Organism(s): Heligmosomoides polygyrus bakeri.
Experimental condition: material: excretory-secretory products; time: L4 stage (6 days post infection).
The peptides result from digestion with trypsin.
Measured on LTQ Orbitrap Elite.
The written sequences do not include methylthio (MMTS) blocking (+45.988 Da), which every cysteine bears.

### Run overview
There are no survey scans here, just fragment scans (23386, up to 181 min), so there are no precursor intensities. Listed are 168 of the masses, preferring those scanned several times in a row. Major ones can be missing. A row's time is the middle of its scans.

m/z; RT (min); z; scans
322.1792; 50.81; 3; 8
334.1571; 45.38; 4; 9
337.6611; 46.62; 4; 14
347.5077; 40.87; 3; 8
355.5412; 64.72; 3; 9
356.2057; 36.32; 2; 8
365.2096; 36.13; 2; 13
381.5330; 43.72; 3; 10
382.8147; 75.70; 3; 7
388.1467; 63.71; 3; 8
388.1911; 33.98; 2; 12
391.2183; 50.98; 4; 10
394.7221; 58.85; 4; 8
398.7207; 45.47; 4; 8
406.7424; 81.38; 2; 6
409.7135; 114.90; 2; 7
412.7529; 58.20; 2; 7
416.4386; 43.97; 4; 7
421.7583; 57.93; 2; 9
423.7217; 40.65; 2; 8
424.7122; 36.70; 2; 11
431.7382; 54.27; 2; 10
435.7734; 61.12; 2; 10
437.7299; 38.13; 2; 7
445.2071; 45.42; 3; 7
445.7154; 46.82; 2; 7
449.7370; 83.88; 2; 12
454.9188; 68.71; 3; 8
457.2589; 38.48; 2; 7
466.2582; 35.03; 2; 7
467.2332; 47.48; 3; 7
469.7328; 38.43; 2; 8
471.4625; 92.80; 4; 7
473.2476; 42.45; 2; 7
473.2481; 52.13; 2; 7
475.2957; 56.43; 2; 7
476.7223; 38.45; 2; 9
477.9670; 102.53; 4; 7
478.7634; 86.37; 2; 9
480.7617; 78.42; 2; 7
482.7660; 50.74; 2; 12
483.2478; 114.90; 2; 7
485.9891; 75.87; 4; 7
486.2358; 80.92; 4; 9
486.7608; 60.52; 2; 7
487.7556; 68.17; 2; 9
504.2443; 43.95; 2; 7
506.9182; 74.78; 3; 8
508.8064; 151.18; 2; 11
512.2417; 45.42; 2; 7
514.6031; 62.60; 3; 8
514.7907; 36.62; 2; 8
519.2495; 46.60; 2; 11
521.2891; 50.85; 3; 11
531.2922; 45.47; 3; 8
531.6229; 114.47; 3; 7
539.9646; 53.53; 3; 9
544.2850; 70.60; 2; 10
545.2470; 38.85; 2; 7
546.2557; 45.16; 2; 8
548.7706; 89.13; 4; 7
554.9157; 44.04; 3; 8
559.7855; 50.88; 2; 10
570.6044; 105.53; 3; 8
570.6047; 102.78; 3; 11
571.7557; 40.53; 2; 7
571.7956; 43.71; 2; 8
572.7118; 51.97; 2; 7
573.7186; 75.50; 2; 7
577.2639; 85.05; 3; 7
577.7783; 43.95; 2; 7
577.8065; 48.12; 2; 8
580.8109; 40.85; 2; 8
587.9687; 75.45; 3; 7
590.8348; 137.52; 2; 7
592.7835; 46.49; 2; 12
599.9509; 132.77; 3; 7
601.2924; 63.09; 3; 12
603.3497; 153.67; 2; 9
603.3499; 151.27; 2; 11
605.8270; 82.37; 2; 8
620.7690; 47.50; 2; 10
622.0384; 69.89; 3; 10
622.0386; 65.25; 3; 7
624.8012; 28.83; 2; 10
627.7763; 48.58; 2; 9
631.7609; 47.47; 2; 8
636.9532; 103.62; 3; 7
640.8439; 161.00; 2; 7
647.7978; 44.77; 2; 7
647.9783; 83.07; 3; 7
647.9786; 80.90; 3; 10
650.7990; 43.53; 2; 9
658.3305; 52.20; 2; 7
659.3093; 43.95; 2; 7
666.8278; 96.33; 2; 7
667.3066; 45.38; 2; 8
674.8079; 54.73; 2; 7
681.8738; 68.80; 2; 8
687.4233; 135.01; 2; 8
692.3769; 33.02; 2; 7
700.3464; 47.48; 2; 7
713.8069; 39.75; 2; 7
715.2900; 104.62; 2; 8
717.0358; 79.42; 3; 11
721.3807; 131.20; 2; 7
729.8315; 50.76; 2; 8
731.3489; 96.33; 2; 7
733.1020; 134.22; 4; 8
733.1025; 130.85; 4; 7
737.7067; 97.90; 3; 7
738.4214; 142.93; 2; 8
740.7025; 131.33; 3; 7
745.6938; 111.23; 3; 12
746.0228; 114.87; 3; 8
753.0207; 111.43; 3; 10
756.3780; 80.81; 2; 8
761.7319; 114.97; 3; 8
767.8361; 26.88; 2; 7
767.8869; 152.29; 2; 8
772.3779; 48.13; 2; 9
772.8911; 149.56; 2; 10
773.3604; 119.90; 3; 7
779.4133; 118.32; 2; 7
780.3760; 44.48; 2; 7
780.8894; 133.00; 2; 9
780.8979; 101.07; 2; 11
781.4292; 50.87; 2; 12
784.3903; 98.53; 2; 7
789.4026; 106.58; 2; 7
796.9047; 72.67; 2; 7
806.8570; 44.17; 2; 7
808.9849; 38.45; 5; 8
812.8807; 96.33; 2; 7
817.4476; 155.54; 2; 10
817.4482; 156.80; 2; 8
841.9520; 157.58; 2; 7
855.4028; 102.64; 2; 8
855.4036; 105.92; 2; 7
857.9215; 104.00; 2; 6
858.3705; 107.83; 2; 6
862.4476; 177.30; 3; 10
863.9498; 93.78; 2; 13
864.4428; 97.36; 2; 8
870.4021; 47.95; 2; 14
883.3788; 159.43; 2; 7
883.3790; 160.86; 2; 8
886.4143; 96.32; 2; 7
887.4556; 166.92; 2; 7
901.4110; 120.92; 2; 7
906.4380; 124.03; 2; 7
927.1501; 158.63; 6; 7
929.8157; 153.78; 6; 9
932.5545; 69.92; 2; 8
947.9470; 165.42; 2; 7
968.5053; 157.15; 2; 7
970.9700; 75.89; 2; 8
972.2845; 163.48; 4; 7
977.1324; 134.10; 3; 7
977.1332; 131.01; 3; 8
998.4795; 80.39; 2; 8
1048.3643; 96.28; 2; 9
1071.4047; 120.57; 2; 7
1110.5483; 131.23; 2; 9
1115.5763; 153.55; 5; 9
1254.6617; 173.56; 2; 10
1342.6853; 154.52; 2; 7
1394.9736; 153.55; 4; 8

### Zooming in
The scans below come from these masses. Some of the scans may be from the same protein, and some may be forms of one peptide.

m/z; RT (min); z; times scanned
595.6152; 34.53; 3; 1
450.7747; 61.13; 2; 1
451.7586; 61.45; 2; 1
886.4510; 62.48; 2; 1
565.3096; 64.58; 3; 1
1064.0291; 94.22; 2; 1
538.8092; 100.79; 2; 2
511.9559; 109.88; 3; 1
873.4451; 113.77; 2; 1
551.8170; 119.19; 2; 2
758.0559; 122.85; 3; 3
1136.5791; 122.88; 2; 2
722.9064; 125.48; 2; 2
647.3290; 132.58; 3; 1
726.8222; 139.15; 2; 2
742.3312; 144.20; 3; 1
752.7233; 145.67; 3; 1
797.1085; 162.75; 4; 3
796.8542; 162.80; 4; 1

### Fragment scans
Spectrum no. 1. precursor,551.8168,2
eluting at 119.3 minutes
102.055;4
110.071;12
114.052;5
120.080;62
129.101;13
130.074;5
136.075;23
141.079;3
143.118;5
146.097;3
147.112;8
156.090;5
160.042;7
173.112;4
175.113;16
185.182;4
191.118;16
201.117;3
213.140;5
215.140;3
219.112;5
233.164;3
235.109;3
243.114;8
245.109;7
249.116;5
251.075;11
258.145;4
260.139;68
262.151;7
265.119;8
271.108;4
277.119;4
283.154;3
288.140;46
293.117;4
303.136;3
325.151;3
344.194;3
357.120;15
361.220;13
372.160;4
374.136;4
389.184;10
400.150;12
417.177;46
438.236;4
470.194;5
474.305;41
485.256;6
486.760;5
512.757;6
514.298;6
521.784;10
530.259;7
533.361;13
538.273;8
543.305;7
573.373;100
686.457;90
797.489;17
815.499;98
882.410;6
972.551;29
Top hit: [Delta:H(2)C(2)]-NFEIVLVSR
How sure: moderate, 75%
From: Thioredoxin domain-containing protein (HPBE_LOCUS18691, A0A183G9Q9), if the peptide is right
Ions assigned:
102.055 immonium E
120.080 immonium F
260.139 a2
262.151 y2
271.108 b2-17
277.119 internal FE
344.194 y3-17
361.220 y3
389.184 a3
400.150 b3-17
417.177 b3
474.305 y4
530.259 b4
543.305 precursor-17^2+
573.373 y5
686.457 y6
797.489 y7-18
815.499 y7

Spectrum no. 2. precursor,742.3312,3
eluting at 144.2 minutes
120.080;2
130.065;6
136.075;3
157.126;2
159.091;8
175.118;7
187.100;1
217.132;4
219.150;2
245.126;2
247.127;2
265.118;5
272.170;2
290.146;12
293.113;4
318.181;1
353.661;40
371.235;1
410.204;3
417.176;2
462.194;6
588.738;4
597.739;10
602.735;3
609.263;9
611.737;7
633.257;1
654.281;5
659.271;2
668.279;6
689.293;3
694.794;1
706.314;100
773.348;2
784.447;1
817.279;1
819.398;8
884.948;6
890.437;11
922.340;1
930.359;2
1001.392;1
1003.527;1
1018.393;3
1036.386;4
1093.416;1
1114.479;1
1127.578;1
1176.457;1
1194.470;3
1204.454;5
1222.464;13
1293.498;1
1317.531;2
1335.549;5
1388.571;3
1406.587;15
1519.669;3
Top hit: EYLTEHCGGWLAIPFGDDR
How sure: very strong, 99%
From: Thioredoxin domain-containing protein (HPBE_LOCUS18691, A0A183G9Q9)
Ions assigned:
120.080 immonium F
136.075 immonium Y
159.091 immonium W
175.118 y1
217.132 internal PF-28
245.126 internal PF
265.118 a2
290.146 y2
293.113 b2
353.661 y6^2+
410.204 y7^2+
417.176 internal PFGD
462.194 y4
602.735 b10-18^2+
609.263 y5
611.737 b10^2+
659.271 b11-18^2+
668.279 b11^2+
689.293 y6-17
694.794 b12-18^2+
706.314 y6
773.348 b6
819.398 y7
890.437 y8
922.340 b7
1003.527 y9
1036.386 b9
1194.470 a10
1204.454 b10-18
1222.464 b10
1317.531 b11-18
1335.549 b11
1388.571 b12-18
1406.587 b12
1519.669 b13

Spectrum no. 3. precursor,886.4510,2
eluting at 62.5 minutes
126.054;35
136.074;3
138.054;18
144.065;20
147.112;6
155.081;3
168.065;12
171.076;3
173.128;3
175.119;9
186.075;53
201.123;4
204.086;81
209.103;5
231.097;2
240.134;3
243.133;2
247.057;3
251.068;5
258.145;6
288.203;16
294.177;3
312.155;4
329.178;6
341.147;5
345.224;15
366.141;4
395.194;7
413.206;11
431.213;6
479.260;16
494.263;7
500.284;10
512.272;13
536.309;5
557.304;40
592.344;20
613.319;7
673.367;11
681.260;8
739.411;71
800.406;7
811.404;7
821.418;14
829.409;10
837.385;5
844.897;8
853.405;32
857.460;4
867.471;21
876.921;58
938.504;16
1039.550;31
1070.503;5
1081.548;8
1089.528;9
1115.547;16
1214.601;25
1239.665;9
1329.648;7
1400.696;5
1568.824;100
Top hit: IGSLADVNNSKDPDGLR picked at isotope +1
How sure: very strong, 99%
From: Mago nashi protein (HPBE_LOCUS14488, A0A3P8DGM9)
Ions assigned:
175.119 y1
240.134 b3-18
258.145 b3
288.203 y2
345.224 y3
829.409 y16^2+
1081.548 b11-18
1115.547 y10
1214.601 b12
1329.648 y12
1400.696 y13

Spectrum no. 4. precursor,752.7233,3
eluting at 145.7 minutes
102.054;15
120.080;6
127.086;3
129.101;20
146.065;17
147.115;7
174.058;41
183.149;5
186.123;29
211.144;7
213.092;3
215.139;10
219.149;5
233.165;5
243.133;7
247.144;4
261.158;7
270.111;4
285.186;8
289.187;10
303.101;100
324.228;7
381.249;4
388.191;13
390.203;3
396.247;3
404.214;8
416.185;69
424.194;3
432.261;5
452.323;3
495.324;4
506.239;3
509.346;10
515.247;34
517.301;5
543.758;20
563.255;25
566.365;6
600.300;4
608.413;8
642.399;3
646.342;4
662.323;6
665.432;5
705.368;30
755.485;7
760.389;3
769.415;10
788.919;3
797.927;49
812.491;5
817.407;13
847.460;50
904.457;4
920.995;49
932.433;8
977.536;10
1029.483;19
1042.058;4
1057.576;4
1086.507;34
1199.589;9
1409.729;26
Top hit: [Acetyl]-MELFVGKPLLGPDGNEIDAAK
How sure: very strong, 99%
From: Thioredoxin domain-containing protein (HPBE_LOCUS18691, A0A183G9Q9)
Ions assigned:
102.054 immonium E
120.080 immonium F
129.101 y1-18
146.065 a1
147.115 y1
174.058 b1
183.149 internal PL-28
186.123 internal GK
211.144 internal PL
215.139 internal EL-28
219.149 internal FV-28
233.165 internal LF-28
243.133 internal EL
247.144 internal FV
261.158 internal LF
270.111 internal GPD
289.187 y3
303.101 b2
324.228 internal PLL
381.249 internal PLLG
388.191 a3
390.203 internal ELF
404.214 y4
416.185 b3
432.261 internal FVGK
452.323 internal KPLL
506.239 y10-18^2+
515.247 y10^2+
517.301 y5
543.758 y11^2+
563.255 b4
600.300 y12^2+
646.342 y6
662.323 b5
705.368 y14^2+
760.389 y7
769.415 y15^2+
788.919 y16-18^2+
797.927 y16^2+
817.407 y8
847.460 y17^2+
920.995 y18^2+
932.433 y9
977.536 y19^2+
1029.483 y10
1042.058 y20^2+
1057.576 b9
1086.507 y11
1199.589 y12
1409.729 y14

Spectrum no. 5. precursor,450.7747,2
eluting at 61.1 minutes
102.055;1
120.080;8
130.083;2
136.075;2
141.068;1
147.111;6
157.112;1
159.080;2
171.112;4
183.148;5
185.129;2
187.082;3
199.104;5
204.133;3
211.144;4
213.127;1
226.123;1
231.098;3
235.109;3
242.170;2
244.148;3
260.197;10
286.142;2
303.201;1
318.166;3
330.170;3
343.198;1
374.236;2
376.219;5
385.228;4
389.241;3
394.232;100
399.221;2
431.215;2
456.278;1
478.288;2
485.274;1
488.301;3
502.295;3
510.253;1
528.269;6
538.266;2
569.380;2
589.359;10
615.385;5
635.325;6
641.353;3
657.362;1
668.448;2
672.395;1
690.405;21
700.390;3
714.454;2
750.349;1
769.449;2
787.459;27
Top hit: no peptide assigned

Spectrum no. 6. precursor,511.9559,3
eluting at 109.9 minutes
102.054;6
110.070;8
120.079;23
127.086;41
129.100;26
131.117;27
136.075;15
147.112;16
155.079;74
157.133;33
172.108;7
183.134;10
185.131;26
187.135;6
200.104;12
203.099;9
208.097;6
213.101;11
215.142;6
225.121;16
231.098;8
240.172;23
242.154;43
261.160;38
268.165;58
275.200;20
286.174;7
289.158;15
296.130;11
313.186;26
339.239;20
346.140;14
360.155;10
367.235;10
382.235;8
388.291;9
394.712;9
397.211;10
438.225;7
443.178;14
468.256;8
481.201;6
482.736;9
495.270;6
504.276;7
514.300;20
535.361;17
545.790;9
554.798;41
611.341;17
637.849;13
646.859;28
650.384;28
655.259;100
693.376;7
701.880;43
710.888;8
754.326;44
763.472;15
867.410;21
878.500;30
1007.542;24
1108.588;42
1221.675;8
Top hit: IQALTEDLDFLKK
How sure: very strong, 99%
From: Intermediate filament tail domain protein (A0A183F2R8)
Ions assigned:
102.054 immonium E
120.079 immonium F
147.112 y1
225.121 b2-17
268.165 internal ALT-18
286.174 internal ALT
313.186 b3
382.235 y6^2+
388.291 y3
495.270 y8-18^2+
504.276 y8^2+
535.361 y4
545.790 y9-18^2+
554.798 y9^2+
611.341 y10^2+
637.849 y11-18^2+
646.859 y11^2+
650.384 y5
701.880 y12-18^2+
710.888 y12^2+
763.472 y6
878.500 y7
1007.542 y8
1108.588 y9
1221.675 y10

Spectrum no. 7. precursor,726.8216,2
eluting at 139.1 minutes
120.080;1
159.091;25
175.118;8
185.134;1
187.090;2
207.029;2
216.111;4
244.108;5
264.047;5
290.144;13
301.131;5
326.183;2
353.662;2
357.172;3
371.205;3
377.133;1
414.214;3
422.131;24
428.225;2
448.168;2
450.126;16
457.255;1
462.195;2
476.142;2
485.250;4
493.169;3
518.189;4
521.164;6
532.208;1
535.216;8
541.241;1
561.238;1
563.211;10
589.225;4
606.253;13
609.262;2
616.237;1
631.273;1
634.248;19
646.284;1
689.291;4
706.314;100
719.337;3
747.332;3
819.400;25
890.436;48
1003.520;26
Relative to scan 2, the neutral mass is about 772.34 Da lighter. The peaks in common include scan 2's y2, y4, y5, y6, y6^2+, y7, y8 and y9. Shifted by that mass: scan 2's b9 to 264.047 (b3 here), b10 to 450.126 (b4 here), b11 to 563.211 (b5 here), b12 to 634.248 (b6 here), b13 to 747.332 (b7 here).
Top hit: CGGWLAIPFGDDR
How sure: very strong, 99%
From: Thioredoxin domain-containing protein (HPBE_LOCUS18691, A0A183G9Q9)
Ions assigned:
120.080 immonium F
159.091 immonium W
175.118 y1
244.108 internal GW
264.047 b3
290.144 y2
301.131 internal GGW
353.662 y6^2+
371.205 internal WLA
414.214 internal GGWL
422.131 a4
450.126 b4
462.195 y4
535.216 a5
563.211 b5
606.253 a6
609.262 y5
616.237 b6-18
634.248 b6
689.291 y6-17
706.314 y6
719.337 a7
747.332 b7
819.400 y7
890.436 y8
1003.520 y9

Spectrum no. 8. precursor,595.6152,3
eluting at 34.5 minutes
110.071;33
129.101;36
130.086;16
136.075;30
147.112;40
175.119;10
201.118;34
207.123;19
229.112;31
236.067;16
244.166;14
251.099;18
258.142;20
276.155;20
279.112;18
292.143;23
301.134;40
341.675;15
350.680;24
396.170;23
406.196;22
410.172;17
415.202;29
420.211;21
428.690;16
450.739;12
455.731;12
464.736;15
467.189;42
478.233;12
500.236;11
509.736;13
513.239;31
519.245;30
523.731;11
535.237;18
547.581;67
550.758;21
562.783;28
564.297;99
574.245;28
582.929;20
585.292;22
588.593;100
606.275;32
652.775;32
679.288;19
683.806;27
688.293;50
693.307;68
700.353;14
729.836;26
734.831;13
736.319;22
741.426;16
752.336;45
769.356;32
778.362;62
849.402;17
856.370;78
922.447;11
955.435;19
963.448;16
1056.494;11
Top hit: LDPHGHATVYSADSGEK picked at isotope +1
How sure: very strong, 99%
From: Intermediate filament tail domain protein (A0A183F2R8)
Ions assigned:
110.071 immonium H
129.101 y1-18
130.086 y1-17
136.075 immonium Y
147.112 y1
258.142 y2-18
276.155 y2
292.143 internal PHG
406.196 b8-18^2+
415.202 b8^2+
420.211 y4
428.690 y8^2+
455.731 b9-18^2+
464.736 b9^2+
500.236 internal PHGHA
519.245 y15^3+
535.237 y5
606.275 y6
693.307 y7
729.836 y14^2+
769.356 y15-18^2+
778.362 y15^2+
856.370 y8
955.435 y9
1056.494 y10

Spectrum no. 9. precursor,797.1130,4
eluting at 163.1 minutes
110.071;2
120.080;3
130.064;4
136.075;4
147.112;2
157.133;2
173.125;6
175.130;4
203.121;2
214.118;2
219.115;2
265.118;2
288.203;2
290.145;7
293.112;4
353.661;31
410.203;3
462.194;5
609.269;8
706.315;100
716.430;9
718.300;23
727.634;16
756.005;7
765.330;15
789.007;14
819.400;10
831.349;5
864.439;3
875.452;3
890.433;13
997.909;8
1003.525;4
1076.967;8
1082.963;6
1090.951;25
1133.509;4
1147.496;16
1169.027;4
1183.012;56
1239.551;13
Top hit: DRESDDLKEYLTEHCGGWLAIPFGDDR picked at isotope +2
How sure: strong, 90%
From: Thioredoxin domain-containing protein (HPBE_LOCUS18691, A0A183G9Q9)
Ions assigned:
110.071 immonium H
120.080 immonium F
136.075 immonium Y
290.145 y2
293.112 b5-18^2+
353.661 y6^2+
410.203 y7^2+
462.194 y4
609.269 y5
706.315 y6
718.300 y13-17^2+
727.634 b18^3+
765.330 b19^3+
789.007 b20^3+
819.400 y7
831.349 b7
890.433 y8
997.909 b17^2+
1003.525 y9
1090.951 b18^2+
1147.496 b19^2+
1183.012 b20^2+
1239.551 b21^2+

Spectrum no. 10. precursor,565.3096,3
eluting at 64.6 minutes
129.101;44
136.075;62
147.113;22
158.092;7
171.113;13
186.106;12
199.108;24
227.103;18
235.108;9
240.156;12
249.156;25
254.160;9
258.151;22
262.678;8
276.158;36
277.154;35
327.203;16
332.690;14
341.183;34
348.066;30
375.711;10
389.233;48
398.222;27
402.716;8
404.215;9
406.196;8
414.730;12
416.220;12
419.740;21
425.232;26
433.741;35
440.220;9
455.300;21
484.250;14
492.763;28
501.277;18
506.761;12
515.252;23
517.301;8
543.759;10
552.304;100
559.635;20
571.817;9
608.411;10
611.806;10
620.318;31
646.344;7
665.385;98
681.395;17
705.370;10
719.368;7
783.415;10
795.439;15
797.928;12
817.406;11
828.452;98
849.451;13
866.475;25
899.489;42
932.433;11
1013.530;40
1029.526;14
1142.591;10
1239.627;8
Compared with scan 4, the neutral mass is about 562.24 Da lighter. Recurring here: scan 4's y5, y6, y8, y9, y10^2+, y11^2+, y14^2+ and y16^2+.
Top hit: VGKPLLGPDGNEIDAAK
How sure: strong, 90%
From: Thioredoxin domain-containing protein (HPBE_LOCUS18691, A0A183G9Q9)
Ions assigned:
129.101 a2
147.113 y1
404.215 y4
515.252 y10^2+
517.301 y5
543.759 y11^2+
559.635 precursor-17^3+
608.411 b6
646.344 y6
705.370 y14^2+
797.928 y16^2+
817.406 y8
932.433 y9

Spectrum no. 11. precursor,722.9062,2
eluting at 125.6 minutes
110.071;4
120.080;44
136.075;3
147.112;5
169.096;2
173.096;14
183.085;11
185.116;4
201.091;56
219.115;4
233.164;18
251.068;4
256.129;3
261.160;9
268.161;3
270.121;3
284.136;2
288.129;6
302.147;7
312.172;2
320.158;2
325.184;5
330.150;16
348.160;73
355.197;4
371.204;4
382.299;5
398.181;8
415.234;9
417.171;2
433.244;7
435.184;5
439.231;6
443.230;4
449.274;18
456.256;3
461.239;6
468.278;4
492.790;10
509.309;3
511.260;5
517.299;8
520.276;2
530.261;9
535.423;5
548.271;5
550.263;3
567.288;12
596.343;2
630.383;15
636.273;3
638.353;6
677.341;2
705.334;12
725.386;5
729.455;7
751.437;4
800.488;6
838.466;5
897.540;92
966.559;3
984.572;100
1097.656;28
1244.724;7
Top hit: EAFISPAVLQELK
How sure: very strong, 99%
From: Mago nashi protein (HPBE_LOCUS14488, A0A3P8DGM9)
Ions assigned:
120.080 immonium F
147.112 y1
169.096 internal PA
219.115 internal AF
233.164 internal FI-28
256.129 internal SPA
261.160 internal FI
320.158 a3
355.197 internal SPAV
433.244 a4
443.230 b4-18
449.274 y8^2+
461.239 b4
492.790 y9^2+
509.309 internal PAVLQ
517.299 y4
520.276 a5
530.261 b5-18
548.271 b5
630.383 y5
638.353 internal PAVLQE
729.455 y6
800.488 y7
897.540 y8
966.559 y9-18
984.572 y9
1097.656 y10
1244.724 y11

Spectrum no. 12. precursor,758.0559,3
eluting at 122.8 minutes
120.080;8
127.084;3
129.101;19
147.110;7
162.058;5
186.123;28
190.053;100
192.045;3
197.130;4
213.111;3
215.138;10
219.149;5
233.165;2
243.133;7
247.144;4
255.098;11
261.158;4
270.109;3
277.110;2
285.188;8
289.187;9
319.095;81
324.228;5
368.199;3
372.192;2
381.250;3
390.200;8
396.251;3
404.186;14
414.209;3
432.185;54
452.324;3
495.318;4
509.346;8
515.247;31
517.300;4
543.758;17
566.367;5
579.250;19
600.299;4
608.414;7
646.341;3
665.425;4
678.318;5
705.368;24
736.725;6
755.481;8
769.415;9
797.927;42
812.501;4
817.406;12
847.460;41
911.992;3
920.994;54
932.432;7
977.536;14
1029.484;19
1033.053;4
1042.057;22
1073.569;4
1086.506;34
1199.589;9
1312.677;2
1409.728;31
Against scan 4, the neutral mass is about 16.00 Da heavier. The peaks in common include that scan's y14, y14^2+, y15^2+, y16^2+, y17^2+, y18^2+, y19^2+ and y20^2+. Moved by the same mass: scan 4's b1 to 190.053, b2 to 319.095, b4 to 579.250, b5 to 678.318, b9 to 1073.569.
Top hit: [Acetyl]-M[Oxidation]ELFVGKPLLGPDGNEIDAAK
How sure: very strong, 99%
From: Thioredoxin domain-containing protein (HPBE_LOCUS18691, A0A183G9Q9)
Ions assigned:
120.080 immonium F
129.101 y1-18
147.110 y1
162.058 a1
186.123 internal GK
190.053 b1
215.138 internal EL-28
219.149 internal FV-28
233.165 internal LF-28
243.133 internal EL
247.144 internal FV
255.098 b2-64
261.158 internal LF
270.109 internal GPD
289.187 y3
319.095 b2
324.228 internal PLL
372.192 internal ELF-18
381.250 internal PLLG
390.200 internal ELF
404.186 a3
452.324 internal KPLL
515.247 y10^2+
517.300 y5
543.758 y11^2+
579.250 b4
600.299 y12^2+
646.341 y6
678.318 b5
705.368 y14^2+
736.725 precursor-64^3+
769.415 y15^2+
797.927 y16^2+
817.406 y8
847.460 y17^2+
911.992 y18-18^2+
920.994 y18^2+
932.432 y9
977.536 y19^2+
1029.484 y10
1033.053 y20-18^2+
1042.057 y20^2+
1073.569 b9
1086.506 y11
1199.589 y12
1312.677 y13
1409.728 y14

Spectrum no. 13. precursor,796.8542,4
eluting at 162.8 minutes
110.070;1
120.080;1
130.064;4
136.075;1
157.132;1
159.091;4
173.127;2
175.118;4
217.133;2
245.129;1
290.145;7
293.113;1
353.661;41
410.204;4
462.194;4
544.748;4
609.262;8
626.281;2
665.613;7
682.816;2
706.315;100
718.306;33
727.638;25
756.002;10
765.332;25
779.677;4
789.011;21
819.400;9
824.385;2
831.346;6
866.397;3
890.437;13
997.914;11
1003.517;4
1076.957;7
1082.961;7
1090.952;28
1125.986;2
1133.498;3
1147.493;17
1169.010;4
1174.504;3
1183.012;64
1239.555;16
Top hit: DRESDDLKEYLTEHCGGWLAIPFGDDR picked at isotope +1
How sure: strong, 90%
From: Thioredoxin domain-containing protein (HPBE_LOCUS18691, A0A183G9Q9)
Ions assigned:
110.070 immonium H
120.080 immonium F
136.075 immonium Y
159.091 immonium W
175.118 y1
217.133 internal PF-28
245.129 internal PF
290.145 y2
293.113 b5-18^2+
353.661 y6^2+
410.204 y7^2+
462.194 y4
544.748 b9^2+
609.262 y5
626.281 b10^2+
665.613 b17^3+
682.816 b11^2+
706.315 y6
718.306 y13-17^2+
727.638 b18^3+
765.332 b19^3+
789.011 b20^3+
819.400 y7
831.346 b7
866.397 b14^2+
890.437 y8
997.914 b17^2+
1003.517 y9
1090.952 b18^2+
1147.493 b19^2+
1174.504 b20-17^2+
1183.012 b20^2+
1239.555 b21^2+

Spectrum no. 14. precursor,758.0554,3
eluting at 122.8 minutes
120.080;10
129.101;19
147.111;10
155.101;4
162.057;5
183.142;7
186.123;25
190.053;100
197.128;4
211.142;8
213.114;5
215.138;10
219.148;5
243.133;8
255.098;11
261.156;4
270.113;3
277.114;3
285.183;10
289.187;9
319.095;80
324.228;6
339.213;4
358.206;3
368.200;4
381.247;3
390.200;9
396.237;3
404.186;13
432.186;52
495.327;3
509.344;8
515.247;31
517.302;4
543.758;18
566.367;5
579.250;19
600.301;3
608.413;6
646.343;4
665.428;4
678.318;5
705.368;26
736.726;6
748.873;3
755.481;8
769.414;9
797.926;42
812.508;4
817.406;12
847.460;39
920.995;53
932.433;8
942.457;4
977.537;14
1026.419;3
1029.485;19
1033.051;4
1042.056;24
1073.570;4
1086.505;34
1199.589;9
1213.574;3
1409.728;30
The same precursor as scan 12 and at about the same time. Shared peaks include that scan's y14, y14^2+, y15^2+, y16^2+, y17^2+, y18^2+, y19^2+ and y20^2+.
Top hit: [Acetyl]-M[Oxidation]ELFVGKPLLGPDGNEIDAAK
How sure: very strong, 99%
From: Thioredoxin domain-containing protein (HPBE_LOCUS18691, A0A183G9Q9)
Ions assigned:
120.080 immonium F
129.101 y1-18
147.111 y1
162.057 a1
186.123 internal GK
190.053 b1
215.138 internal EL-28
243.133 internal EL
255.098 b2-64
289.187 y3
319.095 b2
324.228 internal PLL
390.200 internal ELF
404.186 a3
515.247 y10^2+
517.302 y5
543.758 y11^2+
579.250 b4
600.301 y12^2+
646.343 y6
678.318 b5
705.368 y14^2+
736.726 precursor-64^3+
769.414 y15^2+
797.926 y16^2+
817.406 y8
847.460 y17^2+
920.995 y18^2+
932.433 y9
977.537 y19^2+
1029.485 y10
1033.051 y20-18^2+
1042.056 y20^2+
1073.570 b9
1086.505 y11
1199.589 y12
1409.728 y14

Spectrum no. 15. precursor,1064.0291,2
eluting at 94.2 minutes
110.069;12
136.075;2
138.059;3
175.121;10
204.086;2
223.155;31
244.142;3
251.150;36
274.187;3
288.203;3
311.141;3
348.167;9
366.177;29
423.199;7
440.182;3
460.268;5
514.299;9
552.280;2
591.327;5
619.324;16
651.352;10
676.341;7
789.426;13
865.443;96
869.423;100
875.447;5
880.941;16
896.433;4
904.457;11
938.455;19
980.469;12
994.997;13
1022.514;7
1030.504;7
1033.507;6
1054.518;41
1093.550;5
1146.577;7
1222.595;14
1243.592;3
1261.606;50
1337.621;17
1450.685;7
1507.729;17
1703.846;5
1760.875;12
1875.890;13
Top hit: HIDGPVGIDEIDPNGHWVR picked at isotope +1
How sure: very strong, 99%
From: Intermediate filament tail domain protein (A0A183F2R8)
Ions assigned:
110.069 immonium H
175.121 y1
223.155 a2
251.150 b2
274.187 y2
348.167 b3-18
366.177 b3
423.199 b4
460.268 y3
591.327 a6
619.324 b6
676.341 b7
789.426 b8
865.443 y7
880.941 y16^2+
904.457 b9
938.455 y17^2+
980.469 y8
994.997 y18^2+
1054.518 precursor-18^2+
1093.550 y9
1146.577 b11
1222.595 y10
1243.592 b12-18
1261.606 b12
1337.621 y11
1507.729 y13
1703.846 y15
1760.875 y16
1875.890 y17

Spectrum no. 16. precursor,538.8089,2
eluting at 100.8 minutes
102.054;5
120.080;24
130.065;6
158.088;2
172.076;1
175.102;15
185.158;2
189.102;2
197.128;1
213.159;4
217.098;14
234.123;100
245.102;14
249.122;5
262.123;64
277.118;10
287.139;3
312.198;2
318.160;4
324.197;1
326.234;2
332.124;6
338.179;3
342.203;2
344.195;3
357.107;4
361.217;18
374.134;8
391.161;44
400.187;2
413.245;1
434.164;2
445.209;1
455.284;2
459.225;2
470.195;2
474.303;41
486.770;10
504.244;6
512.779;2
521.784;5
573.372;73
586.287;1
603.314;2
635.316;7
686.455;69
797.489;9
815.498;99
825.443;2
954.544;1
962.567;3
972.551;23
Top hit: NFEIVLVSR
How sure: very strong, 99%
From: Thioredoxin domain-containing protein (HPBE_LOCUS18691, A0A183G9Q9)
Ions assigned:
102.054 immonium E
120.080 immonium F
213.159 internal IV
234.123 a2
249.122 internal FE-28
277.118 internal FE
342.203 internal EIV
344.195 y3-17
361.217 y3
374.134 b3-17
391.161 b3
455.284 internal EIVL
474.303 y4
504.244 b4
573.372 y5
586.287 b5-17
603.314 b5
686.455 y6
797.489 y7-18
815.498 y7
962.567 y8

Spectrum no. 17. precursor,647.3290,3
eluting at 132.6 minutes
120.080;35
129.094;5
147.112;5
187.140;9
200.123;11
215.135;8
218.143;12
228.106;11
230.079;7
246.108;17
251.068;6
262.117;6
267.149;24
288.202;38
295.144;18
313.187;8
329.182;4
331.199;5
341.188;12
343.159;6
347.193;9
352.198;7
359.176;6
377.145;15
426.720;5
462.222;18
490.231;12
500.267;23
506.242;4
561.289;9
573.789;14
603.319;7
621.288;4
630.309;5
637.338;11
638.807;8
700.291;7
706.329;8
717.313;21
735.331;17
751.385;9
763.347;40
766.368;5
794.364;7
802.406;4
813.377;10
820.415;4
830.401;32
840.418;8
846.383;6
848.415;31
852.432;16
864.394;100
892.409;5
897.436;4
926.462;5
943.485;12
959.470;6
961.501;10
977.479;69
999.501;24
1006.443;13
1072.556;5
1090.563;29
Top hit: none found

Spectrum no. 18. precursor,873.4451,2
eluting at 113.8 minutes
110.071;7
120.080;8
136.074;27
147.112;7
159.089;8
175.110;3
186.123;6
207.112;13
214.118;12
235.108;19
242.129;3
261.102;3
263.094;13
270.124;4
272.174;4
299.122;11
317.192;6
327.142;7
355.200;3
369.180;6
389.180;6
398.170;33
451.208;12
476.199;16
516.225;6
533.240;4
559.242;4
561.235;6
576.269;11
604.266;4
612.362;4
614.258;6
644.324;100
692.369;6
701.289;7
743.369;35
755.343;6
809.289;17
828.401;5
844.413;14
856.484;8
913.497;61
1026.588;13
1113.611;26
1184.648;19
Top hit: SFYYASIGLVPGDVEK picked at isotope +1
How sure: very strong, 99%
From: glutathione transferase (HPBE_LOCUS13401, A0A183FXU2)
Ions assigned:
120.080 immonium F
136.074 immonium Y
147.112 y1
207.112 a2
235.108 b2
398.170 b3
533.240 a4
561.235 b4
614.258 b5-18
644.324 y6
701.289 b6-18
856.484 y8
913.497 y9
1026.588 y10
1113.611 y11
1184.648 y12

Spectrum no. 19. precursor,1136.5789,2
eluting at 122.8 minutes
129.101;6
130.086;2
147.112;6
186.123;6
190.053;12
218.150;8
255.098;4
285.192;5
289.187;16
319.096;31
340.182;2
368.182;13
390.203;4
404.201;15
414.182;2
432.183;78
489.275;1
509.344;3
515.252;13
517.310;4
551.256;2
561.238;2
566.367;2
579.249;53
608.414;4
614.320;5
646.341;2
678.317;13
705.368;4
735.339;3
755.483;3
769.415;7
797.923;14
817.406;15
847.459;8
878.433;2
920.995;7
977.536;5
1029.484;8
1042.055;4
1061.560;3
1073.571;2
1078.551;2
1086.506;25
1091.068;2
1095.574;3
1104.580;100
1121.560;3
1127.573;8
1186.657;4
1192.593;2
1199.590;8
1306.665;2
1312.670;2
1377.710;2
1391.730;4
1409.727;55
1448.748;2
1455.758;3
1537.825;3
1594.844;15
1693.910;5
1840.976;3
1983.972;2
The same neutral mass as scan 14, in a different charge state and at about the same time. Shared peaks include scan 14's y14, y14^2+, y15^2+, y16^2+, y17^2+, y18^2+, y19^2+ and y20^2+.
Top hit: [Acetyl]-M[Oxidation]ELFVGKPLLGPDGNEIDAAK
How sure: very strong, 99%
From: Thioredoxin domain-containing protein (HPBE_LOCUS18691, A0A183G9Q9)
Ions assigned:
129.101 y1-18
130.086 y1-17
147.112 y1
186.123 internal GK
190.053 b1
218.150 y2
255.098 b2-64
285.192 internal VGK
289.187 y3
319.096 b2
368.182 b3-64
390.203 internal ELF
432.183 b3
489.275 internal ELFV
515.252 y10^2+
551.256 a4
561.238 b4-18
579.249 b4
614.320 b5-64
646.341 y6
678.317 b5
705.368 y14^2+
735.339 b6
769.415 y15^2+
797.923 y16^2+
817.406 y8
847.459 y17^2+
878.433 b16^2+
920.995 y18^2+
977.536 y19^2+
1029.484 y10
1042.055 y20^2+
1073.571 b9
1086.506 y11
1104.580 precursor-64^2+
1127.573 precursor-18^2+
1186.657 b10
1199.590 y12
1312.670 y13
1409.727 y14
1455.758 b13
1537.825 y15
1594.844 y16
1693.910 y17
1840.976 y18
1983.972 b18

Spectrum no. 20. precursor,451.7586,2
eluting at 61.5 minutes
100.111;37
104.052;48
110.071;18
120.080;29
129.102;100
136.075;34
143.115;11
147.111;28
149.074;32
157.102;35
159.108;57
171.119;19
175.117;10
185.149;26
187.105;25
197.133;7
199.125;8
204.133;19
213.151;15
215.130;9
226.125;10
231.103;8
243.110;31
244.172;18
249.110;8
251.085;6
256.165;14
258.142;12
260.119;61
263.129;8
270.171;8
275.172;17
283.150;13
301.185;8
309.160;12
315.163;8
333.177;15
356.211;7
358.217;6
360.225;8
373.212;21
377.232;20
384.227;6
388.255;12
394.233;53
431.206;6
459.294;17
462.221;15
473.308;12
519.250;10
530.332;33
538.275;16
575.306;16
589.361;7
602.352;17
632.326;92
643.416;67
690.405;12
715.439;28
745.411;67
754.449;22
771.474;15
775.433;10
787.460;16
Top hit: MQLAALQK
How sure: very strong, 99%
From: Intermediate filament tail domain protein (A0A183F2R8)
Ions assigned:
104.052 immonium M
129.102 y1-18
147.111 y1
258.142 y2-17
275.172 y2
388.255 y3
459.294 y4
530.332 y5
643.416 y6
754.449 y7-17
771.474 y7

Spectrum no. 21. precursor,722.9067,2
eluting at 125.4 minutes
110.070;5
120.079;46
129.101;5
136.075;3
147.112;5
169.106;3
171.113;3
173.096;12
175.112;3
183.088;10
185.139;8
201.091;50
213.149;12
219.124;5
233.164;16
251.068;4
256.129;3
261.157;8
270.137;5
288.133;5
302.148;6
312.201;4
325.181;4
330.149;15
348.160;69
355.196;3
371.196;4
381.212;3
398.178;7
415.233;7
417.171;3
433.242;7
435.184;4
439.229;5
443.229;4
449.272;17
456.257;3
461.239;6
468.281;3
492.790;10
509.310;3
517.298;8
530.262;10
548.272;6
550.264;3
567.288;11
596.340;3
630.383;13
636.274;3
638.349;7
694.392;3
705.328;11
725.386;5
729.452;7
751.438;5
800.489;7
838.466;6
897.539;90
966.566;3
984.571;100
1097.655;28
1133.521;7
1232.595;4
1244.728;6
Same precursor as scan 11 and at about the same time. Recurring here: that scan's y6, y7, y8, y8^2+, y9, y9^2+, y10 and y11.
Top hit: EAFISPAVLQELK
How sure: very strong, 99%
From: Mago nashi protein (HPBE_LOCUS14488, A0A3P8DGM9)
Ions assigned:
120.079 immonium F
129.101 y1-18
147.112 y1
171.113 internal AV
233.164 internal FI-28
256.129 internal SPA
261.157 internal FI
330.149 b3-18
348.160 b3
355.196 internal SPAV
433.242 a4
443.229 b4-18
449.272 y8^2+
461.239 b4
492.790 y9^2+
509.310 internal PAVLQ
517.298 y4
530.262 b5-18
548.272 b5
630.383 y5
638.349 internal PAVLQE
729.452 y6
800.489 y7
897.539 y8
966.566 y9-18
984.571 y9
1097.655 y10
1244.728 y11

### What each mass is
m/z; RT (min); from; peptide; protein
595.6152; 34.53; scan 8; LDPHGHATVYSADSGEK picked at isotope +1; Intermediate filament tail domain protein (A0A183F2R8)
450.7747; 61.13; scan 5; no label; -
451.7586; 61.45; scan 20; MQLAALQK; Intermediate filament tail domain protein (A0A183F2R8)
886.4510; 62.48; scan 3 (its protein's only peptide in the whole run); IGSLADVNNSKDPDGLR picked at isotope +1; Mago nashi protein (A0A3P8DGM9) (rests on one peptide)
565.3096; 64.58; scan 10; VGKPLLGPDGNEIDAAK; Thioredoxin domain-containing protein (A0A183G9Q9)
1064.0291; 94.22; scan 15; HIDGPVGIDEIDPNGHWVR picked at isotope +1; Intermediate filament tail domain protein (A0A183F2R8)
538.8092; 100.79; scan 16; NFEIVLVSR; Thioredoxin domain-containing protein (A0A183G9Q9)
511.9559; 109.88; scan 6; IQALTEDLDFLKK; Intermediate filament tail domain protein (A0A183F2R8)
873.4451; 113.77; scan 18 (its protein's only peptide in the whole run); SFYYASIGLVPGDVEK picked at isotope +1; glutathione transferase (A0A183FXU2) (rests on one peptide)
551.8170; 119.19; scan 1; [Delta:H(2)C(2)]-NFEIVLVSR (uncertain); Thioredoxin domain-containing protein (A0A183G9Q9), if the peptide is right
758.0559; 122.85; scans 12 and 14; [Acetyl]-M[Oxidation]ELFVGKPLLGPDGNEIDAAK; Thioredoxin domain-containing protein (A0A183G9Q9)
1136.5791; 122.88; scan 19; [Acetyl]-M[Oxidation]ELFVGKPLLGPDGNEIDAAK; Thioredoxin domain-containing protein (A0A183G9Q9)
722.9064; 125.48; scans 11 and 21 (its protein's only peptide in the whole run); EAFISPAVLQELK; Mago nashi protein (A0A3P8DGM9) (rests on one peptide)
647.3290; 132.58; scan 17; no label; -
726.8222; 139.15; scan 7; CGGWLAIPFGDDR; Thioredoxin domain-containing protein (A0A183G9Q9)
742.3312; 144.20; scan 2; EYLTEHCGGWLAIPFGDDR; Thioredoxin domain-containing protein (A0A183G9Q9)
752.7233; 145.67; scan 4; [Acetyl]-MELFVGKPLLGPDGNEIDAAK; Thioredoxin domain-containing protein (A0A183G9Q9)
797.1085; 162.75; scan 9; DRESDDLKEYLTEHCGGWLAIPFGDDR picked at isotope +2; Thioredoxin domain-containing protein (A0A183G9Q9)
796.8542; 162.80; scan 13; DRESDDLKEYLTEHCGGWLAIPFGDDR picked at isotope +1; Thioredoxin domain-containing protein (A0A183G9Q9)

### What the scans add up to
- Scans 2, 4, 7, 9, 10, 12, 13, 14, 16 and 19: 6 peptides of Thioredoxin domain-containing protein (HPBE_LOCUS18691, A0A183G9Q9). These scans cover residues 1-21 and 60-95 of its 97 residues. Scan 1 may belong here too.
- Scans 3, 11 and 21: 2 peptides of Mago nashi protein (HPBE_LOCUS14488, A0A3P8DGM9). These scans cover residues 56-68 and 111-127 of its 153 residues.
- Scans 6, 8, 15 and 20: 4 peptides of Intermediate filament tail domain protein (A0A183F2R8). These scans cover residues 154-161, 177-189, 434-452 and 487-503 of its 558 residues.